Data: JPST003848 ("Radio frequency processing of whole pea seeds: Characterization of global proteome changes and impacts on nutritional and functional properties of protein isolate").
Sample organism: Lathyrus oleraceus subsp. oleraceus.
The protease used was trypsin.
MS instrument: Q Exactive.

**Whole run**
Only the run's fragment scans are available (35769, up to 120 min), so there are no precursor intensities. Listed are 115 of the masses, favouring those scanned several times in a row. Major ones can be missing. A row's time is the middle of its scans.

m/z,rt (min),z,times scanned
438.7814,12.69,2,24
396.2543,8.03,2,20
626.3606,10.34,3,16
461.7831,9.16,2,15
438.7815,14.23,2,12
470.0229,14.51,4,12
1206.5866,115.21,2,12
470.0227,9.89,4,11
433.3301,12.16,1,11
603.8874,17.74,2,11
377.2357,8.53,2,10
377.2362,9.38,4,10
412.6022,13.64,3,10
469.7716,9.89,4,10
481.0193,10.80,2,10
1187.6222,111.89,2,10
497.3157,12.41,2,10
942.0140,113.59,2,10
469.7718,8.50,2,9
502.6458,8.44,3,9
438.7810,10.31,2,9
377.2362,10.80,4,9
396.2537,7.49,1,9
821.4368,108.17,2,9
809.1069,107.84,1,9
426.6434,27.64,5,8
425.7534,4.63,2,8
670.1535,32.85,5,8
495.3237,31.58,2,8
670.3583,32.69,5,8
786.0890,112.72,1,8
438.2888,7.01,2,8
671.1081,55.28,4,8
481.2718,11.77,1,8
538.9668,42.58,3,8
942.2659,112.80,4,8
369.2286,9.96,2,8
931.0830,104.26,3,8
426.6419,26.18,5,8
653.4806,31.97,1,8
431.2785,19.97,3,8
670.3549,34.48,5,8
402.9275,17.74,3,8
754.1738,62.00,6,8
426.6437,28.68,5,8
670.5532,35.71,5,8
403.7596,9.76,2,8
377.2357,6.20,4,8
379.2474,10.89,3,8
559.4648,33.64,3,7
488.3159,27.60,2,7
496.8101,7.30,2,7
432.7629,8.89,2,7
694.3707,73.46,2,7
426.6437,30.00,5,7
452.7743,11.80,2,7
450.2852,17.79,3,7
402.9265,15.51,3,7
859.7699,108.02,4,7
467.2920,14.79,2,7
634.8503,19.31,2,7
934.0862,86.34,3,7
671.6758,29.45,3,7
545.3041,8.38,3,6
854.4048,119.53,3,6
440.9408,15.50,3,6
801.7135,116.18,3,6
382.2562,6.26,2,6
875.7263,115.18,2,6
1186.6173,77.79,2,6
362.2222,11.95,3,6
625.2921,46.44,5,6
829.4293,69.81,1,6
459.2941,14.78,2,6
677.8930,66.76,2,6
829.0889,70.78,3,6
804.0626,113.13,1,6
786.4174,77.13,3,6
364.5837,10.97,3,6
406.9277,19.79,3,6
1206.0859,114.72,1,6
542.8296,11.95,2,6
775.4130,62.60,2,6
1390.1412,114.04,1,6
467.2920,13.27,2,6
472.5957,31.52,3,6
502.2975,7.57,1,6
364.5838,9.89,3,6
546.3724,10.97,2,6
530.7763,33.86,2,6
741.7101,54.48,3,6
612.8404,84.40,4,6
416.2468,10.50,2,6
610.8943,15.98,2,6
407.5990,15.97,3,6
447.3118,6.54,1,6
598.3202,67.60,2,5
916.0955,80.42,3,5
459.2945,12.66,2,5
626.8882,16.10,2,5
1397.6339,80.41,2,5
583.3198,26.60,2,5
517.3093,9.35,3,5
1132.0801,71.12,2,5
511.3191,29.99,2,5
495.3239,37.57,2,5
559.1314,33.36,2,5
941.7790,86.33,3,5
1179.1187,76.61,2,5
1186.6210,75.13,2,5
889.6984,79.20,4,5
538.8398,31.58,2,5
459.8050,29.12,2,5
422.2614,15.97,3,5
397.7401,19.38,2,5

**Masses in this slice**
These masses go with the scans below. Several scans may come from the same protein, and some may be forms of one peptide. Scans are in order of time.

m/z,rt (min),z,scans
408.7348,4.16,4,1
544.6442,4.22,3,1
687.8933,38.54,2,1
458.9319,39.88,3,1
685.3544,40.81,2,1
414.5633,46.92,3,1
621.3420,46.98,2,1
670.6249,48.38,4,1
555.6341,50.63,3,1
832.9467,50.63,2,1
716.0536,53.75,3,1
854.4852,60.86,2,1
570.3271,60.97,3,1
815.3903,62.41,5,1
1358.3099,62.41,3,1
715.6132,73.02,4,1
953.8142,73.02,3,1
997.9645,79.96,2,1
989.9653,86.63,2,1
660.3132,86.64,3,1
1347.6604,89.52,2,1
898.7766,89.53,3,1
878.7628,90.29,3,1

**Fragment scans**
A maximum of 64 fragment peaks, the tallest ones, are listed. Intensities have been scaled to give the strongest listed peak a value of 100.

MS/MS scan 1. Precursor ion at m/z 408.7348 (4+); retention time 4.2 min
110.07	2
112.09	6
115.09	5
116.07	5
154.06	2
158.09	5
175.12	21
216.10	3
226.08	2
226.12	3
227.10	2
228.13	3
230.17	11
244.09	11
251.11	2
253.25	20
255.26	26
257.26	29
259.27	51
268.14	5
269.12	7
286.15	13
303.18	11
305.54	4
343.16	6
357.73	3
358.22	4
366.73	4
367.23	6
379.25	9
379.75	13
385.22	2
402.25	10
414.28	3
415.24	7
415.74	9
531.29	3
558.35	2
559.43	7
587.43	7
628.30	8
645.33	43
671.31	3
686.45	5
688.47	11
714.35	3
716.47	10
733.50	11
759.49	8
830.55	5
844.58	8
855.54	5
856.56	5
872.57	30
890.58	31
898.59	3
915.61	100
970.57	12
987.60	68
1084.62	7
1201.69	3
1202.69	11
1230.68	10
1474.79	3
Interpreted peaks: 175.12 y(1) +R, 303.18 y(2) +Q, 402.25 y(3) +V, 645.33 y(5) +EN, 759.49 b(3) +(+229.16)-GDK(+229.16), 872.57 b(4) +I, 987.60 b(5) +D, 1230.68 b(7) +EN, 158.09 y(1)-NH3, 286.15 y(2)-NH3, 385.22 y(3)-NH3, 628.30 y(5)-NH3, 855.54 b(4)-NH3, 970.57 b(5)-NH3, 1202.69 a(7), 343.16 internal ENV, 112.09 R-NH3 immonium, 230.17 intact tag
Call: (+229.16)-GDK(+229.16)IDENVQR, probability 95%
From: non-specific serine/threonine protein kinase (KIW84_063011, A0A9D4W6K4)

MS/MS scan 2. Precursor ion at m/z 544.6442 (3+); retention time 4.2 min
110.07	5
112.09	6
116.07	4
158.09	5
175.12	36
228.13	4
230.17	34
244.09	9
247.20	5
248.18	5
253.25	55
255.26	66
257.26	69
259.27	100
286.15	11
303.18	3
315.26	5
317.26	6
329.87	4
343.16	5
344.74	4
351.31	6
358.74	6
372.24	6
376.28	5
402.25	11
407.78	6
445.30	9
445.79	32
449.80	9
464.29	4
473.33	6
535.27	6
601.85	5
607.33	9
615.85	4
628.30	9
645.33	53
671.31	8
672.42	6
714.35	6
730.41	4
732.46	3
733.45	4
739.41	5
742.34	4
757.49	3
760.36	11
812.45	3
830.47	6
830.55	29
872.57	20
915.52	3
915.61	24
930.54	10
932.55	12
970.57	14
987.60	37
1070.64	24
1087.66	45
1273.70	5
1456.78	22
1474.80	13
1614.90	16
Same neutral mass as scan 1, at another charge and at about the same time. Shared peaks include that scan's y(1), y(2), y(3) and y(5).
Interpreted peaks: 175.12 y(1) +R, 303.18 y(2) +Q, 402.25 y(3) +V, 645.33 y(5) +EN, 760.36 y(6) +D, 615.85 b(7)²⁺, 158.09 y(1)-NH3, 286.15 y(2)-NH3, 628.30 y(5)-NH3, 742.34 y(6)-H2O, 970.57 b(5)-NH3, 607.33 b(7)-NH3²⁺, 343.16 internal ENV, 112.09 R-NH3 immonium, 230.17 intact tag
Call: (+229.16)-GDK(+229.16)IDENVQR, probability 99%
From: non-specific serine/threonine protein kinase (KIW84_063011, A0A9D4W6K4)

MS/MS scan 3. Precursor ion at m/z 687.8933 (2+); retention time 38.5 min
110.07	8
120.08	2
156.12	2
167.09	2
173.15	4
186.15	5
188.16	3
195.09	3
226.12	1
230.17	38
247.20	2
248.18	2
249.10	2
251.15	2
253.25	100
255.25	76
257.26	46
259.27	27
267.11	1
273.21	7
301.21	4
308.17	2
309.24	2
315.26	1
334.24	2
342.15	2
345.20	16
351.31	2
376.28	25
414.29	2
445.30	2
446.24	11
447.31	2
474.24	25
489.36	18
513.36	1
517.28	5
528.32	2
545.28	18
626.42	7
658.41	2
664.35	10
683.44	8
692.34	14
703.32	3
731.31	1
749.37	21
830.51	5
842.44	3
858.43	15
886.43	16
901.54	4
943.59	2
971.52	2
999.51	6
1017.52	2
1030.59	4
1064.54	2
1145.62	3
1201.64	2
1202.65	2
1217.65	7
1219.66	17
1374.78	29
Interpreted peaks: 376.28 y(1) +K(+229.16), 489.36 y(2) +L, 626.42 y(3) +H, 683.44 y(4) +G, 830.51 y(5) +F, 901.54 y(6) +A, 1030.59 y(7) +E, 345.20 b(1) +(+229.16)-D, 474.24 b(2) +E, 545.28 b(3) +A, 692.34 b(4) +F, 749.37 b(5) +G, 886.43 b(6) +H, 999.51 b(7) +L, 446.24 a(2), 517.28 a(3), 664.35 a(4), 858.43 a(6), 971.52 a(7), 1374.78 precursor, 308.17 internal GHL, 342.15 internal FGH, 110.07 H immonium, 120.08 F immonium, 230.17 intact tag
Call: (+229.16)-DEAFGHLK(+229.16), probability 99%
From: Seed linoleate 9S-lipoxygenase-3 (LOX1.3, P09918)

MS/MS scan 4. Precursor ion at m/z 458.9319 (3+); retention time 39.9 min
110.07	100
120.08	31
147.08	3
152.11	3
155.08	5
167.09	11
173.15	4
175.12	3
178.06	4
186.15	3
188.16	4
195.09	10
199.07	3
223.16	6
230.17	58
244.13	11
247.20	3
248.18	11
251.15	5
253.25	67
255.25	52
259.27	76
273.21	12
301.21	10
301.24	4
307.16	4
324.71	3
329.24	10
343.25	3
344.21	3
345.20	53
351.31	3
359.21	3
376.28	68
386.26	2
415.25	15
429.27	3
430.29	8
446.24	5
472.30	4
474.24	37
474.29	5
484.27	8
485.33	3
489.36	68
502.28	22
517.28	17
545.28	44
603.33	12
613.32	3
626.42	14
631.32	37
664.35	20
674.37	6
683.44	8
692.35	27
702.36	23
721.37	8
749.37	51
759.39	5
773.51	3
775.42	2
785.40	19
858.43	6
The same neutral mass as scan 3, at another charge. Shared peaks include that scan's b(2), b(3), b(4), b(5), y(1), y(2), y(3) and y(4).
Interpreted peaks: 376.28 y(1) +K(+229.16), 489.36 y(2) +L, 626.42 y(3) +H, 683.44 y(4) +G, 345.20 b(1) +(+229.16)-D, 474.24 b(2) +E, 545.28 b(3) +A, 692.35 b(4) +F, 749.37 b(5) +G, 446.24 a(2), 517.28 a(3), 664.35 a(4), 721.37 a(5), 167.09 internal GH-CO, 195.09 internal GH, 223.16 internal HL-CO, 251.15 internal HL, 110.07 H immonium, 120.08 F immonium, 230.17 intact tag
Call: (+229.16)-DEAFGHLK(+229.16), probability 99%
From: Seed linoleate 9S-lipoxygenase-3 (LOX1.3, P09918)

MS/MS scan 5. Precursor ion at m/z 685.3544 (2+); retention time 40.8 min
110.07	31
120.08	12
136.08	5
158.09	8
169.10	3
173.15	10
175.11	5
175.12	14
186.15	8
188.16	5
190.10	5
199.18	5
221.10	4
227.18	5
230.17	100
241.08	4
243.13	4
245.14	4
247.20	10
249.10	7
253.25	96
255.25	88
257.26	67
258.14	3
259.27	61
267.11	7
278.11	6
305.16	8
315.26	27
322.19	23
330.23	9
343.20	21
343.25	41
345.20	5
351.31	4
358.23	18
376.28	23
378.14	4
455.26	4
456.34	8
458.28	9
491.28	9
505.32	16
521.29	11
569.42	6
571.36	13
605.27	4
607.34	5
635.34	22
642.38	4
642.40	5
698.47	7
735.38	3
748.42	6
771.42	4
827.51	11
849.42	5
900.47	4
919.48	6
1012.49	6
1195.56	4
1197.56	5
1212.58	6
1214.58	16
Interpreted peaks: 175.12 y(1) +R, 322.19 y(2) +F, 735.38 y(6), 849.42 y(7) +N, 1012.49 y(8) +Y, 358.23 b(1) +(+229.16)-Q, 521.29 b(2) +Y, 635.34 b(3) +N, 748.42 b(4) +L, 919.48 b(6) +NG, 158.09 y(1)-NH3, 305.16 y(2)-NH3, 605.27 y(5)-NH3, 330.23 a(1), 607.34 a(3), 120.08 F immonium, 136.08 Y immonium, 230.17 intact tag
Call: (+229.16)-QYNLNGEFR, probability 99%
From: Sucrose synthase 2 (SUS2, O24301)

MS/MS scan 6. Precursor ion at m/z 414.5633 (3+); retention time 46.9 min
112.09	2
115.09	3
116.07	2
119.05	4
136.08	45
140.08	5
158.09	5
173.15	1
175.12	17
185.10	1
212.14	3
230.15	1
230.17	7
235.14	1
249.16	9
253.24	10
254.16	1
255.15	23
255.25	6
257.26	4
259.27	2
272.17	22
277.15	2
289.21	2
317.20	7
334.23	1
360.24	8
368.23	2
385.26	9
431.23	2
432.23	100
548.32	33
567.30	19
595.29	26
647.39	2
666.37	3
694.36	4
Interpreted peaks: 175.12 y(1) +R, 272.17 y(2) +P, 385.26 y(3) +L, 548.32 y(4) +Y, 647.39 y(5) +V, 317.20 b(1) +(+229.16)-S, 432.23 b(2) +D, 595.29 b(3) +Y, 694.36 b(4) +V, 158.09 y(1)-NH3, 254.16 y(2)-H2O, 255.15 y(2)-NH3, 368.23 y(3)-NH3, 289.21 a(1), 567.30 a(3), 666.37 a(4), 249.16 internal YL-CO, 277.15 internal YL, 112.09 R-NH3 immonium, 136.08 Y immonium, 230.17 intact tag
Call: (+229.16)-SDYVYLPR, probability 99%
From: Seed linoleate 9S-lipoxygenase-3 (LOX1.3, P09918)

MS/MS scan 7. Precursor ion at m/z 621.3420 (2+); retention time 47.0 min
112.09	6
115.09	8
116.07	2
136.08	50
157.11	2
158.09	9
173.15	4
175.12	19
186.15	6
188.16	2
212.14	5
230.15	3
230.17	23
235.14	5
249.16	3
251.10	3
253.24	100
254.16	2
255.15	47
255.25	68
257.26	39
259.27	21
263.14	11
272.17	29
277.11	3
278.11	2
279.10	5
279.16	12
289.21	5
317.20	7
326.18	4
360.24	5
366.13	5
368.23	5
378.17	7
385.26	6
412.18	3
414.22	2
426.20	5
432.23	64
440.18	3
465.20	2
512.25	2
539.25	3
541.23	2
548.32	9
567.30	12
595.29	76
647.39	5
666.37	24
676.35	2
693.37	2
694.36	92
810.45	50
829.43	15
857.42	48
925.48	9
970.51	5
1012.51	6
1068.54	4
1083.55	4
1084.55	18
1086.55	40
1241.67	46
The same neutral mass as scan 6, in a different charge state and at about the same time. Shared peaks include scan 6's b(2), b(3), b(4), y(1), y(2), y(3), y(4) and y(5).
Interpreted peaks: 175.12 y(1) +R, 272.17 y(2) +P, 385.26 y(3) +L, 548.32 y(4) +Y, 647.39 y(5) +V, 810.45 y(6) +Y, 925.48 y(7) +D, 317.20 b(1) +(+229.16)-S, 432.23 b(2) +D, 595.29 b(3) +Y, 694.36 b(4) +V, 857.42 b(5) +Y, 970.51 b(6) +L, 157.11 y(1)-H2O, 158.09 y(1)-NH3, 254.16 y(2)-H2O, 255.15 y(2)-NH3, 368.23 y(3)-NH3, 414.22 b(2)-H2O, 676.35 b(4)-H2O, 289.21 a(1), 567.30 a(3), 666.37 a(4), 829.43 a(5), 1241.67 precursor, 235.14 internal YV-CO, 251.10 internal DY-CO, 263.14 internal YV, 279.10 internal DY, 378.17 internal DYV, 426.20 internal YVY, 541.23 internal DYVY, 112.09 R-NH3 immonium, 136.08 Y immonium, 230.17 intact tag
Call: (+229.16)-SDYVYLPR, probability 99%
From: Seed linoleate 9S-lipoxygenase-3 (LOX1.3, P09918)

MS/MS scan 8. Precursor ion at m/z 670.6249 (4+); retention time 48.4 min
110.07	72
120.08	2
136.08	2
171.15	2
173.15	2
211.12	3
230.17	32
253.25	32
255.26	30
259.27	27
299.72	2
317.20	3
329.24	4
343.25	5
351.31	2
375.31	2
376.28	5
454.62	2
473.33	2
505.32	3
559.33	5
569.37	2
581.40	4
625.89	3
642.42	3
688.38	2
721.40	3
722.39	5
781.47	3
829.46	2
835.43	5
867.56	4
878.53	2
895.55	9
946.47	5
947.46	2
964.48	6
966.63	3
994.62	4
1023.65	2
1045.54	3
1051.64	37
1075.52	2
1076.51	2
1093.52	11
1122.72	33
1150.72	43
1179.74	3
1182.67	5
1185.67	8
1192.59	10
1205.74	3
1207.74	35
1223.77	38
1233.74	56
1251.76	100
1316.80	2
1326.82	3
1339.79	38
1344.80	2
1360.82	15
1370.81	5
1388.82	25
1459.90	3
Interpreted peaks: 721.40 y(4), 835.43 y(5) +N, 964.48 y(6) +E, 1093.52 y(7) +E, 1192.59 y(8) +V, 329.24 b(1) +(+229.16)-V, 299.72 b(3)²⁺ +LR, 895.55 b(6) +PAE, 994.62 b(7) +V, 1051.64 b(8) +G, 1150.72 b(9) +V, 1251.76 b(10) +T, 1388.82 b(11) +H, 946.47 y(6)-H2O, 947.46 y(6)-NH3, 1075.52 y(7)-H2O, 581.40 b(3)-NH3, 878.53 b(6)-NH3, 1233.74 b(10)-H2O, 1370.81 b(11)-H2O, 867.56 a(6), 966.63 a(7), 1023.65 a(8), 1122.72 a(9), 1223.77 a(10), 1360.82 a(11), 688.38 internal NK(+229.16)TD, 110.07 H immonium, 230.17 intact tag
Call: (+229.16)-VLRPAEVGVTHVVEENK(+229.16)TDE, probability 99%
From: GrpE protein homolog (KIW84_054875, A0A9D5AJ24)

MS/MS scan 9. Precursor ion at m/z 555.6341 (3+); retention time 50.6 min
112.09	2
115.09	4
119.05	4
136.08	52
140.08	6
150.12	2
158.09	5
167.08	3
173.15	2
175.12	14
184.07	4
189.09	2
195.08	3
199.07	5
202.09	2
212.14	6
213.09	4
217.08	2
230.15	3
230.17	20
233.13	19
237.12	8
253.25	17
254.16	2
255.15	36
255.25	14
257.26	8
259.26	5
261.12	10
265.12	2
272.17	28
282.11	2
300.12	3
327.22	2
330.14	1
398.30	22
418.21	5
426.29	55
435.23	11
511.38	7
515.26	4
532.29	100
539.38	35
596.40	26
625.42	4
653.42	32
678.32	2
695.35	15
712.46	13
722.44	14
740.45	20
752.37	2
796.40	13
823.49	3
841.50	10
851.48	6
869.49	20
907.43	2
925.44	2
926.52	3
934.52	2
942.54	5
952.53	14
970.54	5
Interpreted peaks: 175.12 y(1) +R, 272.17 y(2) +P, 435.23 y(3) +Y, 532.29 y(4) +P, 695.35 y(5) +Y, 796.40 y(6) +T, 925.44 y(7) +E, 327.22 b(1) +(+229.16)-P, 426.29 b(2) +V, 539.38 b(3) +L, 596.40 b(4) +G, 653.42 b(5) +G, 740.45 b(6) +S, 869.49 b(7) +E, 970.54 b(8) +T, 158.09 y(1)-NH3, 254.16 y(2)-H2O, 255.15 y(2)-NH3, 418.21 y(3)-NH3, 515.26 y(4)-NH3, 678.32 y(5)-NH3, 907.43 y(7)-H2O, 722.44 b(6)-H2O, 851.48 b(7)-H2O, 952.53 b(8)-H2O, 398.30 a(2), 511.38 a(3), 625.42 a(5), 712.46 a(6), 841.50 a(7), 942.54 a(8), 189.09 internal SE-CO, 199.07 internal SE-H2O, 217.08 internal SE, 233.13 internal YP-CO, 237.12 internal TY-CO, 261.12 internal YP, 265.12 internal TY, 112.09 R-NH3 immonium, 136.08 Y immonium, 230.17 intact tag
Call: (+229.16)-PVLGGSETYPYPR, probability 99%
From: Seed linoleate 9S-lipoxygenase-3 (LOX1.3, P09918)

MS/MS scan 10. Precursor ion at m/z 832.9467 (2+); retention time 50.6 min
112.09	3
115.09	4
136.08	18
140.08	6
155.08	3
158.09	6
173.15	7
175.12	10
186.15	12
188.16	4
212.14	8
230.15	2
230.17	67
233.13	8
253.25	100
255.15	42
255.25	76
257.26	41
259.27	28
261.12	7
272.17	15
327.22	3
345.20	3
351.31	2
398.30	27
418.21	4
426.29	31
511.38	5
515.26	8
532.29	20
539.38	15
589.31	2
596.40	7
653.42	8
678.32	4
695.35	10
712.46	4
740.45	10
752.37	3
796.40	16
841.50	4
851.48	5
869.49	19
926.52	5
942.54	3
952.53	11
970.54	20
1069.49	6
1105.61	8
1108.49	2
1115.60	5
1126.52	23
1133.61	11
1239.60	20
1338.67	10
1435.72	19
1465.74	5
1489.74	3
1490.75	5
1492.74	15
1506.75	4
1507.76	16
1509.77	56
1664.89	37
The same neutral mass as scan 9, in a different charge state and at about the same time. The peaks in common include scan 9's b(6), b(7), b(8), y(1), y(2), y(4), y(5) and y(6).
Interpreted peaks: 175.12 y(1) +R, 272.17 y(2) +P, 532.29 y(4) +PY, 695.35 y(5) +Y, 796.40 y(6) +T, 1069.49 y(9) +GSE, 1126.52 y(10) +G, 1239.60 y(11) +L, 1338.67 y(12) +V, 327.22 b(1) +(+229.16)-P, 426.29 b(2) +V, 539.38 b(3) +L, 596.40 b(4) +G, 653.42 b(5) +G, 740.45 b(6) +S, 869.49 b(7) +E, 970.54 b(8) +T, 1133.61 b(9) +Y, 158.09 y(1)-NH3, 255.15 y(2)-NH3, 418.21 y(3)-NH3, 515.26 y(4)-NH3, 678.32 y(5)-NH3, 851.48 b(7)-H2O, 952.53 b(8)-H2O, 1115.60 b(9)-H2O, 398.30 a(2), 511.38 a(3), 712.46 a(6), 841.50 a(7), 942.54 a(8), 1105.61 a(9), 1664.89 precursor, 233.13 internal YP-CO, 261.12 internal YP, 112.09 R-NH3 immonium, 136.08 Y immonium, 230.17 intact tag
Call: (+229.16)-PVLGGSETYPYPR, probability 99%
From: Seed linoleate 9S-lipoxygenase-3 (LOX1.3, P09918)

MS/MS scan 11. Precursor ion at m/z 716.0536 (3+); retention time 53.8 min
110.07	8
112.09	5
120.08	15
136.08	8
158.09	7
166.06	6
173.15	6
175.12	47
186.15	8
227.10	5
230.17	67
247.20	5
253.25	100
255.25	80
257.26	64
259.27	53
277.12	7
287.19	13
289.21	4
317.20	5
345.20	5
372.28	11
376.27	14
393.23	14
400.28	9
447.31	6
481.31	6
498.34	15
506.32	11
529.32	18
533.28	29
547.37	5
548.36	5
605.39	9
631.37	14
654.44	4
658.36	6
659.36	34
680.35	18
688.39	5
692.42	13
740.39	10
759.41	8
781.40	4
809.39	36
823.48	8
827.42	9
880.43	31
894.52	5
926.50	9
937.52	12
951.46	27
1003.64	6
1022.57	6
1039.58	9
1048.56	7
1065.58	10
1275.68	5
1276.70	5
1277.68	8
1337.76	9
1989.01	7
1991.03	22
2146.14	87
Interpreted peaks: 175.12 y(1) +R, 498.34 y(4) +PLL, 654.44 y(5) +R, 1337.76 y(12), 317.20 b(1) +(+229.16)-S, 533.28 b(3) +SE, 680.35 b(4) +F, 809.39 b(5) +E, 880.43 b(6) +A, 951.46 b(7) +A, 158.09 y(1)-NH3, 481.31 y(4)-NH3, 823.48 y(7)-NH3, 937.52 y(8)-NH3, 1065.58 y(9)-NH3, 289.21 a(1), 2146.14 precursor, 112.09 R-NH3 immonium, 120.08 F immonium, 230.17 intact tag
Call: (+229.16)-SSEFEAAIQNGERPLLR, probability 99%
From: Protein transport protein Sec31B (KIW84_075147, A0A9D4ZXQ5)
Probable co-eluting peptide: (+229.16)-YLVSPPEIER (2+, m/z 716.41): 506.32 b(2), 605.39 b(3), 692.42 b(4), 740.39 y(6), 827.42 y(7), 926.50 y(8), 1039.58 y(9)

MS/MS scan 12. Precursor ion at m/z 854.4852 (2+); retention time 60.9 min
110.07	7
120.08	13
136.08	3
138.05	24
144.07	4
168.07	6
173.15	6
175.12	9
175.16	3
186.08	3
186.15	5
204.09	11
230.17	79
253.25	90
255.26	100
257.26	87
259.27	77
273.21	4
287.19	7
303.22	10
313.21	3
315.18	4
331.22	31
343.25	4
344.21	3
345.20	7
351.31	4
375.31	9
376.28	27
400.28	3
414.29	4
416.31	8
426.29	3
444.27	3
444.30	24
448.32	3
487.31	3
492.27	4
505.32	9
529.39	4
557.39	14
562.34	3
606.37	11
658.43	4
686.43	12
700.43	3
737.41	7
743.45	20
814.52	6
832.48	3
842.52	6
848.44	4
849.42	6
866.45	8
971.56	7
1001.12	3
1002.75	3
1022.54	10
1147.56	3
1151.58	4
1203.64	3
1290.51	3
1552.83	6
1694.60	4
Interpreted peaks: 376.28 y(1) +K(+229.16), 505.32 y(2) +E, 606.37 y(3) +T, 737.41 y(4) +M, 866.45 y(5) +E, 1022.54 y(7) +GV, 1151.58 y(8) +E, 331.22 b(1) +(+229.16)-T, 444.30 b(2) +L, 557.39 b(3) +L, 686.43 b(4) +E, 743.45 b(5) +G, 842.52 b(6) +V, 971.56 b(7) +E, 1203.64 b(9) +MT, 487.31 y(2)-H2O, 848.44 y(5)-H2O, 849.42 y(5)-NH3, 426.29 b(2)-H2O, 303.22 a(1), 416.31 a(2), 529.39 a(3), 658.43 a(4), 814.52 a(6), 230.17 intact tag
Call: (+229.16)-TLLEGVEMTEK(+229.16), probability 99%
From: GrpE protein homolog (KIW84_054875, A0A9D5AJ24)

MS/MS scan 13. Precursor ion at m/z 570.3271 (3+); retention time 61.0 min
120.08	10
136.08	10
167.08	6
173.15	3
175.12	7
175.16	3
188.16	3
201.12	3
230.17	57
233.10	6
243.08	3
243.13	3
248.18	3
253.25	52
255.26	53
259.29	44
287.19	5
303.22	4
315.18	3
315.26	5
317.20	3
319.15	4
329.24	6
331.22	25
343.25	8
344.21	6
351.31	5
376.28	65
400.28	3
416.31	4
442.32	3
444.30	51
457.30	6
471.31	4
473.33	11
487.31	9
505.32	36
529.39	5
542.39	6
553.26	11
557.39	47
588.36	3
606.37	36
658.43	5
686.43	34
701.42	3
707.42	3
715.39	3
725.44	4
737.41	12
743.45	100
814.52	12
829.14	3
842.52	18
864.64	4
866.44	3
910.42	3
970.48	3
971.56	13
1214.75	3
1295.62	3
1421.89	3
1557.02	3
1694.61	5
Interpreted peaks: 376.28 y(1) +K(+229.16), 505.32 y(2) +E, 606.37 y(3) +T, 737.41 y(4) +M, 866.44 y(5) +E, 331.22 b(1) +(+229.16)-T, 444.30 b(2) +L, 557.39 b(3) +L, 686.43 b(4) +E, 743.45 b(5) +G, 842.52 b(6) +V, 971.56 b(7) +E, 487.31 y(2)-H2O, 588.36 y(3)-H2O, 725.44 b(5)-H2O, 303.22 a(1), 416.31 a(2), 529.39 a(3), 658.43 a(4), 814.52 a(6), 233.10 internal MT, 243.13 internal LE, 230.17 intact tag
Call: (+229.16)-TLLEGVEMTEK(+229.16) with an M+1 precursor, probability 99%
From: GrpE protein homolog (KIW84_054875, A0A9D5AJ24)

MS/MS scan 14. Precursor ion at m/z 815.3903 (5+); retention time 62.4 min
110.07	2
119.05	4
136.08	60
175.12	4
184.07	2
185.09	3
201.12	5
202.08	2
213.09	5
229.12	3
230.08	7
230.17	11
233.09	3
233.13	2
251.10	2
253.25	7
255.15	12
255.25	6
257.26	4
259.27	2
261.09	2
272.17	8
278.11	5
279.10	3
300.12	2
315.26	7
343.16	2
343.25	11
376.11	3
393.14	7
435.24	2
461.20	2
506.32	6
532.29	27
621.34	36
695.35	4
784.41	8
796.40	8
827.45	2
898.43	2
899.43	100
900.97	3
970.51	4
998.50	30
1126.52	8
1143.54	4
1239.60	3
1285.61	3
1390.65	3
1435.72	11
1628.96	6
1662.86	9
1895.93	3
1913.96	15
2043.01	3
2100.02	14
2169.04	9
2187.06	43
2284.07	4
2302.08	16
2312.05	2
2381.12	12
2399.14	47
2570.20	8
Against scan 9, the neutral mass is about 2408.03 Da heavier. The peaks in common include scan 9's y(1), y(2), y(3), y(4), y(5) and y(6).
Interpreted peaks: 175.12 y(1) +R, 272.17 y(2) +P, 435.24 y(3) +Y, 532.29 y(4) +P, 695.35 y(5) +Y, 796.40 y(6) +T, 1126.52 y(10), 1239.60 y(11) +L, 1435.72 y(13) +PV, 1662.86 y(15) +AR, 1913.96 y(17) +NH, 2043.01 y(18) +E, 2100.02 y(19) +G, 2187.06 y(20) +S, 2302.08 y(21) +D, 2399.14 y(22) +P, 2570.20 y(24) +GN, 1285.61 y(24)²⁺, 343.25 b(1) +(+229.16)-I, 506.32 b(2) +Y, 621.34 b(3) +D, 784.41 b(4) +Y, 899.43 b(5) +D, 998.50 b(6) +V, 1390.65 b(9) +YND, 255.15 y(2)-NH3, 2169.04 y(20)-H2O, 2284.07 y(21)-H2O, 2381.12 y(22)-H2O, 315.26 a(1), 970.51 a(6), 184.07 internal GGS-H2O, 185.09 internal PD-CO, 201.12 internal DL-CO, 202.08 internal GGS, 213.09 internal PD, 229.12 internal DL, 230.08 internal ND, 251.10 internal YD-CO, 278.11 internal YN, 279.10 internal YD, 300.12 internal PDS, 343.16 internal NDL, 393.14 internal YND, 110.07 H immonium, 136.08 Y immonium, 230.17 intact tag
Call: (+229.16)-IYDYDVYNDLGNPDSGENHARPVLGGSETYPYPR, probability 99%
From: Seed linoleate 9S-lipoxygenase-3 (LOX1.3, P09918)

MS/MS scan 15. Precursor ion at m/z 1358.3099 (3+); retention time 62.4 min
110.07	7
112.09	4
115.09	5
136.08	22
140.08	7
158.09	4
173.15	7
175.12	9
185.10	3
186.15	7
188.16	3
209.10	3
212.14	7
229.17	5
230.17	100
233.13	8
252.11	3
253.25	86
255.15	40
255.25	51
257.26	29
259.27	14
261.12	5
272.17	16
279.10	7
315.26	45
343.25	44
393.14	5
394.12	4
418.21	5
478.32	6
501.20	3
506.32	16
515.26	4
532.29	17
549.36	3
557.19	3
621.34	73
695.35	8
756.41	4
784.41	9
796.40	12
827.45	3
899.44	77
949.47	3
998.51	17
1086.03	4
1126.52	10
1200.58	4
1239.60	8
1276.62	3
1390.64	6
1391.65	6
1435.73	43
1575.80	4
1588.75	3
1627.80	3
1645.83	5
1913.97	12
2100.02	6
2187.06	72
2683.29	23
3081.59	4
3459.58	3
Same neutral mass as scan 14, at another charge and at about the same time. Shared peaks include that scan's y(5), y(6), y(10), y(11), y(13), y(17), y(19) and y(20).
Interpreted peaks: 175.12 y(1) +R, 272.17 y(2) +P, 532.29 y(4) +PY, 695.35 y(5) +Y, 796.40 y(6) +T, 1126.52 y(10), 1239.60 y(11) +L, 1435.73 y(13) +PV, 1913.97 y(17), 2100.02 y(19) +GE, 2187.06 y(20) +S, 2683.29 y(25), 343.25 b(1) +(+229.16)-I, 506.32 b(2) +Y, 621.34 b(3) +D, 784.41 b(4) +Y, 899.44 b(5) +D, 998.51 b(6) +V, 1390.64 b(9) +YND, 158.09 y(1)-NH3, 255.15 y(2)-NH3, 418.21 y(3)-NH3, 515.26 y(4)-NH3, 1645.83 y(15)-NH3, 315.26 a(1), 478.32 a(2), 756.41 a(4), 209.10 internal HA, 233.13 internal YP-CO, 252.11 internal NH, 261.12 internal YP, 279.10 internal YD, 393.14 internal YND, 394.12 internal DYD, 557.19 internal YDYD, 110.07 H immonium, 112.09 R-NH3 immonium, 136.08 Y immonium, 230.17 intact tag
Call: (+229.16)-IYDYDVYNDLGNPDSGENHARPVLGGSETYPYPR, probability 99%
From: Seed linoleate 9S-lipoxygenase-3 (LOX1.3, P09918)

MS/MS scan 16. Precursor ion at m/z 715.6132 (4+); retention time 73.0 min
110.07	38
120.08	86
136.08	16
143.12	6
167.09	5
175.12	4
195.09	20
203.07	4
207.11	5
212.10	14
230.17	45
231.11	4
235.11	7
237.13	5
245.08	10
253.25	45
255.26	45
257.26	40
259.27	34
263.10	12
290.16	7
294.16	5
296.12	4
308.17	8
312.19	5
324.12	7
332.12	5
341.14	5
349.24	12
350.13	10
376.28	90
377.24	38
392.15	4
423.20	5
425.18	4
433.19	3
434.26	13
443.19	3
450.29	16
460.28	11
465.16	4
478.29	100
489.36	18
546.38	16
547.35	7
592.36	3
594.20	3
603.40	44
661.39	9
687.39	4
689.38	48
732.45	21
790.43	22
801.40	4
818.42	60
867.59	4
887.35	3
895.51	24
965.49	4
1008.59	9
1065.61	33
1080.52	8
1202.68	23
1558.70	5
Interpreted peaks: 376.28 y(1) +K(+229.16), 489.36 y(2) +I, 546.38 y(3) +G, 603.40 y(4) +G, 732.45 y(5) +E, 895.51 y(6) +Y, 1008.59 y(7) +L, 1065.61 y(8) +G, 1202.68 y(9) +H, 377.24 b(1) +(+229.16)-F, 478.29 b(2) +T, 689.38 b(4) +PN, 818.42 b(5) +E, 965.49 b(6) +F, 1080.52 b(7) +D, 1558.70 b(11), 460.28 b(2)-H2O, 801.40 b(5)-NH3, 349.24 a(1), 450.29 a(2), 547.35 a(3), 661.39 a(4), 790.43 a(5), 167.09 internal HG-CO, 195.09 internal HG, 203.07 internal DS, 207.11 internal SF-CO, 212.10 internal PN, 235.11 internal SF, 237.13 internal VH, 245.08 internal DE, 263.10 internal FD, 294.16 internal VHG, 308.17 internal HGL, 332.12 internal FDS-H2O, 341.14 internal PNE, 350.13 internal FDS, 392.15 internal EFD, 423.20 internal EVHG, 465.16 internal DSFD, 110.07 H immonium, 120.08 F immonium, 136.08 Y immonium, 230.17 intact tag
Call: (+229.16)-FTPNEFDSFDEVHGLYEGGIK(+229.16), probability 99%
From: Seed linoleate 9S-lipoxygenase-3 (LOX1.3, P09918)

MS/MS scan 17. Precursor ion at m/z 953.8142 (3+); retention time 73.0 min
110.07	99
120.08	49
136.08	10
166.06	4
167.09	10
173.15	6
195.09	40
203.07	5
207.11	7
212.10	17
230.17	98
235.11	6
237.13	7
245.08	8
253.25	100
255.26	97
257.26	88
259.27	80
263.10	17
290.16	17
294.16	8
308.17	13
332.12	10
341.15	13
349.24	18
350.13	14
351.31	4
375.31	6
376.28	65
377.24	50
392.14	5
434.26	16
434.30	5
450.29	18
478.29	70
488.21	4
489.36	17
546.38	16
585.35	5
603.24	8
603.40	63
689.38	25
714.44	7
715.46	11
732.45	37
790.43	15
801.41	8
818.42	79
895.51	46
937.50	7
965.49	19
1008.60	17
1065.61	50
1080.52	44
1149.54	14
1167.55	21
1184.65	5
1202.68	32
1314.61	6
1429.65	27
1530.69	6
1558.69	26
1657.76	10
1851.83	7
Same neutral mass as scan 16, in a different charge state and at about the same time. Shared peaks include scan 16's y(2), y(3), y(4), y(5), y(6), y(7), y(8) and y(9).
Interpreted peaks: 376.28 y(1) +K(+229.16), 489.36 y(2) +I, 546.38 y(3) +G, 603.40 y(4) +G, 732.45 y(5) +E, 895.51 y(6) +Y, 1008.60 y(7) +L, 1065.61 y(8) +G, 1202.68 y(9) +H, 377.24 b(1) +(+229.16)-F, 478.29 b(2) +T, 689.38 b(4) +PN, 818.42 b(5) +E, 965.49 b(6) +F, 1080.52 b(7) +D, 1167.55 b(8) +S, 1314.61 b(9) +F, 1429.65 b(10) +D, 1558.69 b(11) +E, 1657.76 b(12) +V, 1851.83 b(14) +HG, 714.44 y(5)-H2O, 1184.65 y(9)-H2O, 1149.54 b(8)-H2O, 349.24 a(1), 450.29 a(2), 790.43 a(5), 937.50 a(6), 1530.69 a(11), 167.09 internal HG-CO, 195.09 internal HG, 203.07 internal DS, 207.11 internal SF-CO, 212.10 internal PN, 235.11 internal SF, 237.13 internal VH, 245.08 internal DE, 263.10 internal FD, 294.16 internal VHG, 308.17 internal HGL, 332.12 internal FDS-H2O, 341.15 internal PNE, 350.13 internal FDS, 392.14 internal EFD, 488.21 internal PNEF, 603.24 internal PNEFD, 110.07 H immonium, 120.08 F immonium, 136.08 Y immonium, 230.17 intact tag
Call: (+229.16)-FTPNEFDSFDEVHGLYEGGIK(+229.16), probability 99%
From: Seed linoleate 9S-lipoxygenase-3 (LOX1.3, P09918)

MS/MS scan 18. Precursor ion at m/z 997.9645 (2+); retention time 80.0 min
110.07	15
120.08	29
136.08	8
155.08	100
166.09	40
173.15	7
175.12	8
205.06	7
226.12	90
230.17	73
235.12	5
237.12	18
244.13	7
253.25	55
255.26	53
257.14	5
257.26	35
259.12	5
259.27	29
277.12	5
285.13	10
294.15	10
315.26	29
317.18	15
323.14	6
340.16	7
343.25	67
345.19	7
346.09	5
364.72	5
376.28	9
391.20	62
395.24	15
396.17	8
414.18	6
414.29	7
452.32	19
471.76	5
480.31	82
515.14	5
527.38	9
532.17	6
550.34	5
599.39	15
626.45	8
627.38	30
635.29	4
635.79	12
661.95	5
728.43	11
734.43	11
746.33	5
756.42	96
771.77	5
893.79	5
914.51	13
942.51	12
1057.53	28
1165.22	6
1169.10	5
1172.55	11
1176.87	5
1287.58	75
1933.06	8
Interpreted peaks: 166.09 y(1) +F, 237.12 y(2) +A, 294.15 y(3) +G, 391.20 y(4) +P, 343.25 b(1) +(+229.16)-I, 480.31 b(2) +H, 627.38 b(3) +F, 756.42 b(4) +E, 942.51 b(5) +W, 1057.53 b(6) +D, 1172.55 b(7) +D, 1287.58 b(8) +D, 746.33 b(10)²⁺ +M(+15.99)G, 635.29 b(8)-H2O²⁺, 315.26 a(1), 452.32 a(2), 599.39 a(3), 728.43 a(4), 914.51 a(5), 155.08 internal PG, 205.06 internal M(+15.99)G, 226.12 internal PGA, 257.14 internal HF-CO, 277.12 internal FE, 285.13 internal HF, 346.09 internal DDD, 396.17 internal HFE-H2O, 414.18 internal HFE, 532.17 internal WDDD, 110.07 H immonium, 120.08 F immonium, 230.17 intact tag
Call: (+229.16)-IHFEWDDDM(+15.99)GIPGAF, probability 99%
From: Seed linoleate 9S-lipoxygenase-3 (LOX1.3, P09918)

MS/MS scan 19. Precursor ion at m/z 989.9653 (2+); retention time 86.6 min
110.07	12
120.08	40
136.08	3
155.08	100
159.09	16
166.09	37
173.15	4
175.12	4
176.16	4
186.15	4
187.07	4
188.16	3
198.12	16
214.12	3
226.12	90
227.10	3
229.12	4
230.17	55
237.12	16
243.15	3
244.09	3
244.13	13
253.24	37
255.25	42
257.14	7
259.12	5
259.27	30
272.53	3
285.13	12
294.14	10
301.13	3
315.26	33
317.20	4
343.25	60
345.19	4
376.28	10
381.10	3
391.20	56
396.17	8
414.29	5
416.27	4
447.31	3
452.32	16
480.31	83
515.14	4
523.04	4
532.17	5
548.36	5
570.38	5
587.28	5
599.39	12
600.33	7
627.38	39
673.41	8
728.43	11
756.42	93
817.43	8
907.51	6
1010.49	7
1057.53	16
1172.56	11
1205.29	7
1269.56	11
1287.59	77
Against scan 18, this peptide measures about 16.00 Da lighter. Recurring here: that scan's b(4), b(6), b(7), b(8), y(1), y(2), y(3) and y(4).
Interpreted peaks: 166.09 y(1) +F, 237.12 y(2) +A, 294.14 y(3) +G, 391.20 y(4) +P, 343.25 b(1) +(+229.16)-I, 480.31 b(2) +H, 627.38 b(3) +F, 756.42 b(4) +E, 1057.53 b(6) +WD, 1172.56 b(7) +D, 1287.59 b(8) +D, 1269.56 b(8)-H2O, 315.26 a(1), 452.32 a(2), 599.39 a(3), 728.43 a(4), 155.08 internal PG, 226.12 internal PGA, 257.14 internal HF-CO, 285.13 internal HF, 532.17 internal WDDD, 110.07 H immonium, 120.08 F immonium, 159.09 W immonium, 230.17 intact tag
Call: (+229.16)-IHFEWDDDMGIPGAF, probability 99%
From: Seed linoleate 9S-lipoxygenase-3 (LOX1.3, P09918)

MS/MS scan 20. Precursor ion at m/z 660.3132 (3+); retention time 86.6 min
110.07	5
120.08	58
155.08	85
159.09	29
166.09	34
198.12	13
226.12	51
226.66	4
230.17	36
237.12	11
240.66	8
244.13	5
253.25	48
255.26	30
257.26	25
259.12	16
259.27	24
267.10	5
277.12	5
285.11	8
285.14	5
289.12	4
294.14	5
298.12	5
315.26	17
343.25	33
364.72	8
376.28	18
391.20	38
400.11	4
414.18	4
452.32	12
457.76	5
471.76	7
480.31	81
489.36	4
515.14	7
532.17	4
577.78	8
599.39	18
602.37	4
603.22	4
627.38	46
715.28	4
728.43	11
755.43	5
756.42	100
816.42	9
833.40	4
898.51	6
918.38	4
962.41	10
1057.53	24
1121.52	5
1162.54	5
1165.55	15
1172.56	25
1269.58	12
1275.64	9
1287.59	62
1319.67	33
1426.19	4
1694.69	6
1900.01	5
The same neutral mass as scan 19, in a different charge state and at about the same time. Recurring here: that scan's b(4), b(6), b(7), b(8), y(1), y(2), y(3) and y(4).
Interpreted peaks: 166.09 y(1) +F, 237.12 y(2) +A, 294.14 y(3) +G, 391.20 y(4) +P, 343.25 b(1) +(+229.16)-I, 480.31 b(2) +H, 240.66 b(2)²⁺, 627.38 b(3) +F, 756.42 b(4) +E, 471.76 b(5)²⁺ +W, 1057.53 b(6) +D, 1172.56 b(7) +D, 1287.59 b(8) +D, 577.78 b(7)-H2O²⁺, 1269.58 b(8)-H2O, 315.26 a(1), 452.32 a(2), 599.39 a(3), 728.43 a(4), 155.08 internal PG, 226.12 internal PGA, 277.12 internal FE, 285.14 internal HF, 414.18 internal HFE, 532.17 internal WDDD, 110.07 H immonium, 120.08 F immonium, 159.09 W immonium, 230.17 intact tag
Call: (+229.16)-IHFEWDDDMGIPGAF, probability 99%
From: Seed linoleate 9S-lipoxygenase-3 (LOX1.3, P09918)

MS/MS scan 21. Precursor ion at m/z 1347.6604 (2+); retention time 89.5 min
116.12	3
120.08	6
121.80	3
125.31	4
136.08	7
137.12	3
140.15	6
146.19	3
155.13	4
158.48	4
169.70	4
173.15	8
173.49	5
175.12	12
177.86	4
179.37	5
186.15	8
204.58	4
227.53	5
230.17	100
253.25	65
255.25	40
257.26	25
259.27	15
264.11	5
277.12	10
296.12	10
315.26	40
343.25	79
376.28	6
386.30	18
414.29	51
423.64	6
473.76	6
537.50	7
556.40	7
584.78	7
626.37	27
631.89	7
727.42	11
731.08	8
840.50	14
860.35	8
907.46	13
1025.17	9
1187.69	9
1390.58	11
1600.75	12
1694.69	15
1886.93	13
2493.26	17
Interpreted peaks: 175.12 y(1) +R, 907.46 y(8), 343.25 b(1) +(+229.16)-L, 414.29 b(2) +A, 626.37 b(4) +PD, 727.42 b(5) +T, 840.50 b(6) +L, 315.26 a(1), 386.30 a(2), 120.08 F immonium, 136.08 Y immonium, 230.17 intact tag
Call: (+229.16)-LAPDTLYSEFEYELQGTGFER, probability 90%
From: Sucrose synthase 2 (SUS2, O24301)

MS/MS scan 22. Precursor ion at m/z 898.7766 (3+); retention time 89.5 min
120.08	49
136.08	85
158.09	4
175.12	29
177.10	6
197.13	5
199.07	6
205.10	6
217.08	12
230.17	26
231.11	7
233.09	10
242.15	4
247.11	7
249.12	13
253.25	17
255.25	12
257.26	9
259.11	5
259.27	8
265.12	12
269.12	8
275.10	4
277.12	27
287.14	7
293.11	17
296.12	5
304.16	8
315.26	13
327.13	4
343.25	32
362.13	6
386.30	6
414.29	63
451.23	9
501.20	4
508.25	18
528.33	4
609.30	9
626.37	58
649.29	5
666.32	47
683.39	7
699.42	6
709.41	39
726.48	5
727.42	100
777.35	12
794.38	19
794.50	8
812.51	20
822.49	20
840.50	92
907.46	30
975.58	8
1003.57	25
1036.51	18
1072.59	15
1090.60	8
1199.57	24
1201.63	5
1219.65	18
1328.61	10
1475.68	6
Same neutral mass as scan 21, in a different charge state and at about the same time. Shared peaks include that scan's b(1), b(2), b(4), b(5), b(6), y(1) and y(8).
Interpreted peaks: 175.12 y(1) +R, 304.16 y(2) +E, 451.23 y(3) +F, 508.25 y(4) +G, 609.30 y(5) +T, 666.32 y(6) +G, 794.38 y(7) +Q, 907.46 y(8) +L, 1036.51 y(9) +E, 1199.57 y(10) +Y, 1328.61 y(11) +E, 1475.68 y(12) +F, 343.25 b(1) +(+229.16)-L, 414.29 b(2) +A, 626.37 b(4) +PD, 727.42 b(5) +T, 840.50 b(6) +L, 1003.57 b(7) +Y, 1090.60 b(8) +S, 1219.65 b(9) +E, 158.09 y(1)-NH3, 287.14 y(2)-NH3, 649.29 y(6)-NH3, 777.35 y(7)-NH3, 709.41 b(5)-H2O, 822.49 b(6)-H2O, 1072.59 b(8)-H2O, 1201.63 b(9)-H2O, 315.26 a(1), 386.30 a(2), 699.42 a(5), 812.51 a(6), 975.58 a(7), 177.10 internal GF-CO, 199.07 internal DT-H2O, 205.10 internal GF, 217.08 internal DT, 242.15 internal LQ, 249.12 internal EF-CO, 259.11 internal EF-H2O, 265.12 internal EY-CO, 275.10 internal EY-H2O, 277.12 internal EF, 293.11 internal EY, 120.08 F immonium, 136.08 Y immonium, 230.17 intact tag
Call: (+229.16)-LAPDTLYSEFEYELQGTGFER, probability 99%
From: Sucrose synthase 2 (SUS2, O24301)

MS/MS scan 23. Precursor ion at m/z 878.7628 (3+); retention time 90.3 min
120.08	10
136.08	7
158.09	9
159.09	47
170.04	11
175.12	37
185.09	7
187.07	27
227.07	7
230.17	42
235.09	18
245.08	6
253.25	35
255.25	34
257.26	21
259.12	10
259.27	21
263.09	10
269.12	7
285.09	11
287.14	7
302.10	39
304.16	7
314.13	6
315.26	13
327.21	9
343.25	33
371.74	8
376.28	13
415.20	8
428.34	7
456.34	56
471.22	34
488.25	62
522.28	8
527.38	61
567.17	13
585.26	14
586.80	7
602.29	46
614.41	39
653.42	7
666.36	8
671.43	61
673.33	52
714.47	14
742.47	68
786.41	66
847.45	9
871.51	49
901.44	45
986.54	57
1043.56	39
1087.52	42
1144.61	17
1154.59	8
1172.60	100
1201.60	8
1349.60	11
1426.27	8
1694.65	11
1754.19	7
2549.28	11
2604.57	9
Interpreted peaks: 175.12 y(1) +R, 304.16 y(2) +E, 488.25 y(4) +PS, 602.29 y(5) +N, 673.33 y(6) +A, 786.41 y(7) +L, 901.44 y(8) +D, 1087.52 y(9) +W, 1349.60 y(11) +C[+45.9877]I, 343.25 b(1) +[+229.1629]-L, 456.34 b(2) +L, 527.38 b(3) +A, 614.41 b(4) +S, 671.43 b(5) +G, 742.47 b(6) +A, 871.51 b(7) +E, 986.54 b(8) +D, 1043.56 b(9) +G, 1172.60 b(10) +E, 158.09 y(1)-NH3, 287.14 y(2)-NH3, 471.22 y(4)-NH3, 585.26 y(5)-NH3, 653.42 b(5)-H2O, 1154.59 b(10)-H2O, 315.26 a(1), 428.34 a(2), 714.47 a(6), 1144.61 a(10), 185.09 internal PS, 187.07 internal GE, 227.07 internal ED-H2O, 235.09 internal IC[+45.9877]-CO, 245.08 internal ED, 263.09 internal IC[+45.9877], 302.10 internal EDG, 314.13 internal PSE, 415.20 internal IWD, 159.09 W immonium, 230.17 intact tag
Call: [+229.1629]-LLASGAEDGEIC[+45.9877]IWDLANPSER, probability 90%
From: Protein transport protein Sec31B (KIW84_075147, A0A9D4ZXQ5)

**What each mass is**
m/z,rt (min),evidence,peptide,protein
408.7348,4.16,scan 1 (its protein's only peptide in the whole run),(+229.16)-GDK(+229.16)IDENVQR,non-specific serine/threonine protein kinase (A0A9D4W6K4) (rests on one peptide)
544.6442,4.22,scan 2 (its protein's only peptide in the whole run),(+229.16)-GDK(+229.16)IDENVQR,non-specific serine/threonine protein kinase (A0A9D4W6K4) (rests on one peptide)
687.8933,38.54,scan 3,(+229.16)-DEAFGHLK(+229.16),LOX1.3
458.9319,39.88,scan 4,(+229.16)-DEAFGHLK(+229.16),LOX1.3
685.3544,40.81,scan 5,(+229.16)-QYNLNGEFR,SUS2
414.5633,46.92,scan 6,(+229.16)-SDYVYLPR,LOX1.3
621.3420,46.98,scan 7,(+229.16)-SDYVYLPR,LOX1.3
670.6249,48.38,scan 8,(+229.16)-VLRPAEVGVTHVVEENK(+229.16)TDE,GrpE protein homolog (A0A9D5AJ24)
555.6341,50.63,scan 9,(+229.16)-PVLGGSETYPYPR,LOX1.3
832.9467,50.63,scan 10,(+229.16)-PVLGGSETYPYPR,LOX1.3
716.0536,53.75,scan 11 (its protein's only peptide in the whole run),(+229.16)-SSEFEAAIQNGERPLLR,Protein transport protein Sec31B (A0A9D4ZXQ5) (rests on one peptide)
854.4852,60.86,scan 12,(+229.16)-TLLEGVEMTEK(+229.16),GrpE protein homolog (A0A9D5AJ24)
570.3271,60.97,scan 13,(+229.16)-TLLEGVEMTEK(+229.16) with an M+1 precursor,GrpE protein homolog (A0A9D5AJ24)
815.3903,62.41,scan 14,(+229.16)-IYDYDVYNDLGNPDSGENHARPVLGGSETYPYPR,LOX1.3
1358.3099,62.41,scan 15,(+229.16)-IYDYDVYNDLGNPDSGENHARPVLGGSETYPYPR,LOX1.3
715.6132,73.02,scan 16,(+229.16)-FTPNEFDSFDEVHGLYEGGIK(+229.16),LOX1.3
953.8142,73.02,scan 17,(+229.16)-FTPNEFDSFDEVHGLYEGGIK(+229.16),LOX1.3
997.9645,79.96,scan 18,(+229.16)-IHFEWDDDM(+15.99)GIPGAF,LOX1.3
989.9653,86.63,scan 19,(+229.16)-IHFEWDDDMGIPGAF,LOX1.3
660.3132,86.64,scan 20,(+229.16)-IHFEWDDDMGIPGAF,LOX1.3
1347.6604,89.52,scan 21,(+229.16)-LAPDTLYSEFEYELQGTGFER,SUS2
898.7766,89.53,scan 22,(+229.16)-LAPDTLYSEFEYELQGTGFER,SUS2
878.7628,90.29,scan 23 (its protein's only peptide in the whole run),[+229.1629]-LLASGAEDGEIC[+45.9877]IWDLANPSER,Protein transport protein Sec31B (A0A9D4ZXQ5) (rests on one peptide)

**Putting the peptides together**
- Scans 3, 4, 6, 7, 9, 10, 14, 15, 16, 17, 18, 19 and 20: 6 peptides of Seed linoleate 9S-lipoxygenase-3 (LOX1.3, P09918). These scans cover residues 104-118, 204-237, 256-271 and 300-320 of its 861 residues.
- Scans 5, 21 and 22: 2 peptides of Sucrose synthase 2 (SUS2, O24301). These scans cover residues 221-241 and 637-645 of its 809 residues.
- Scans 8, 12 and 13: 2 peptides of GrpE protein homolog (KIW84_054875, A0A9D5AJ24). These scans cover residues 207-217 and 273-292 of its 292 residues.
- Scans 11 and 23: 2 peptides of Protein transport protein Sec31B (KIW84_075147, A0A9D4ZXQ5). These scans cover residues 137-158 and 403-419 of its 1120 residues.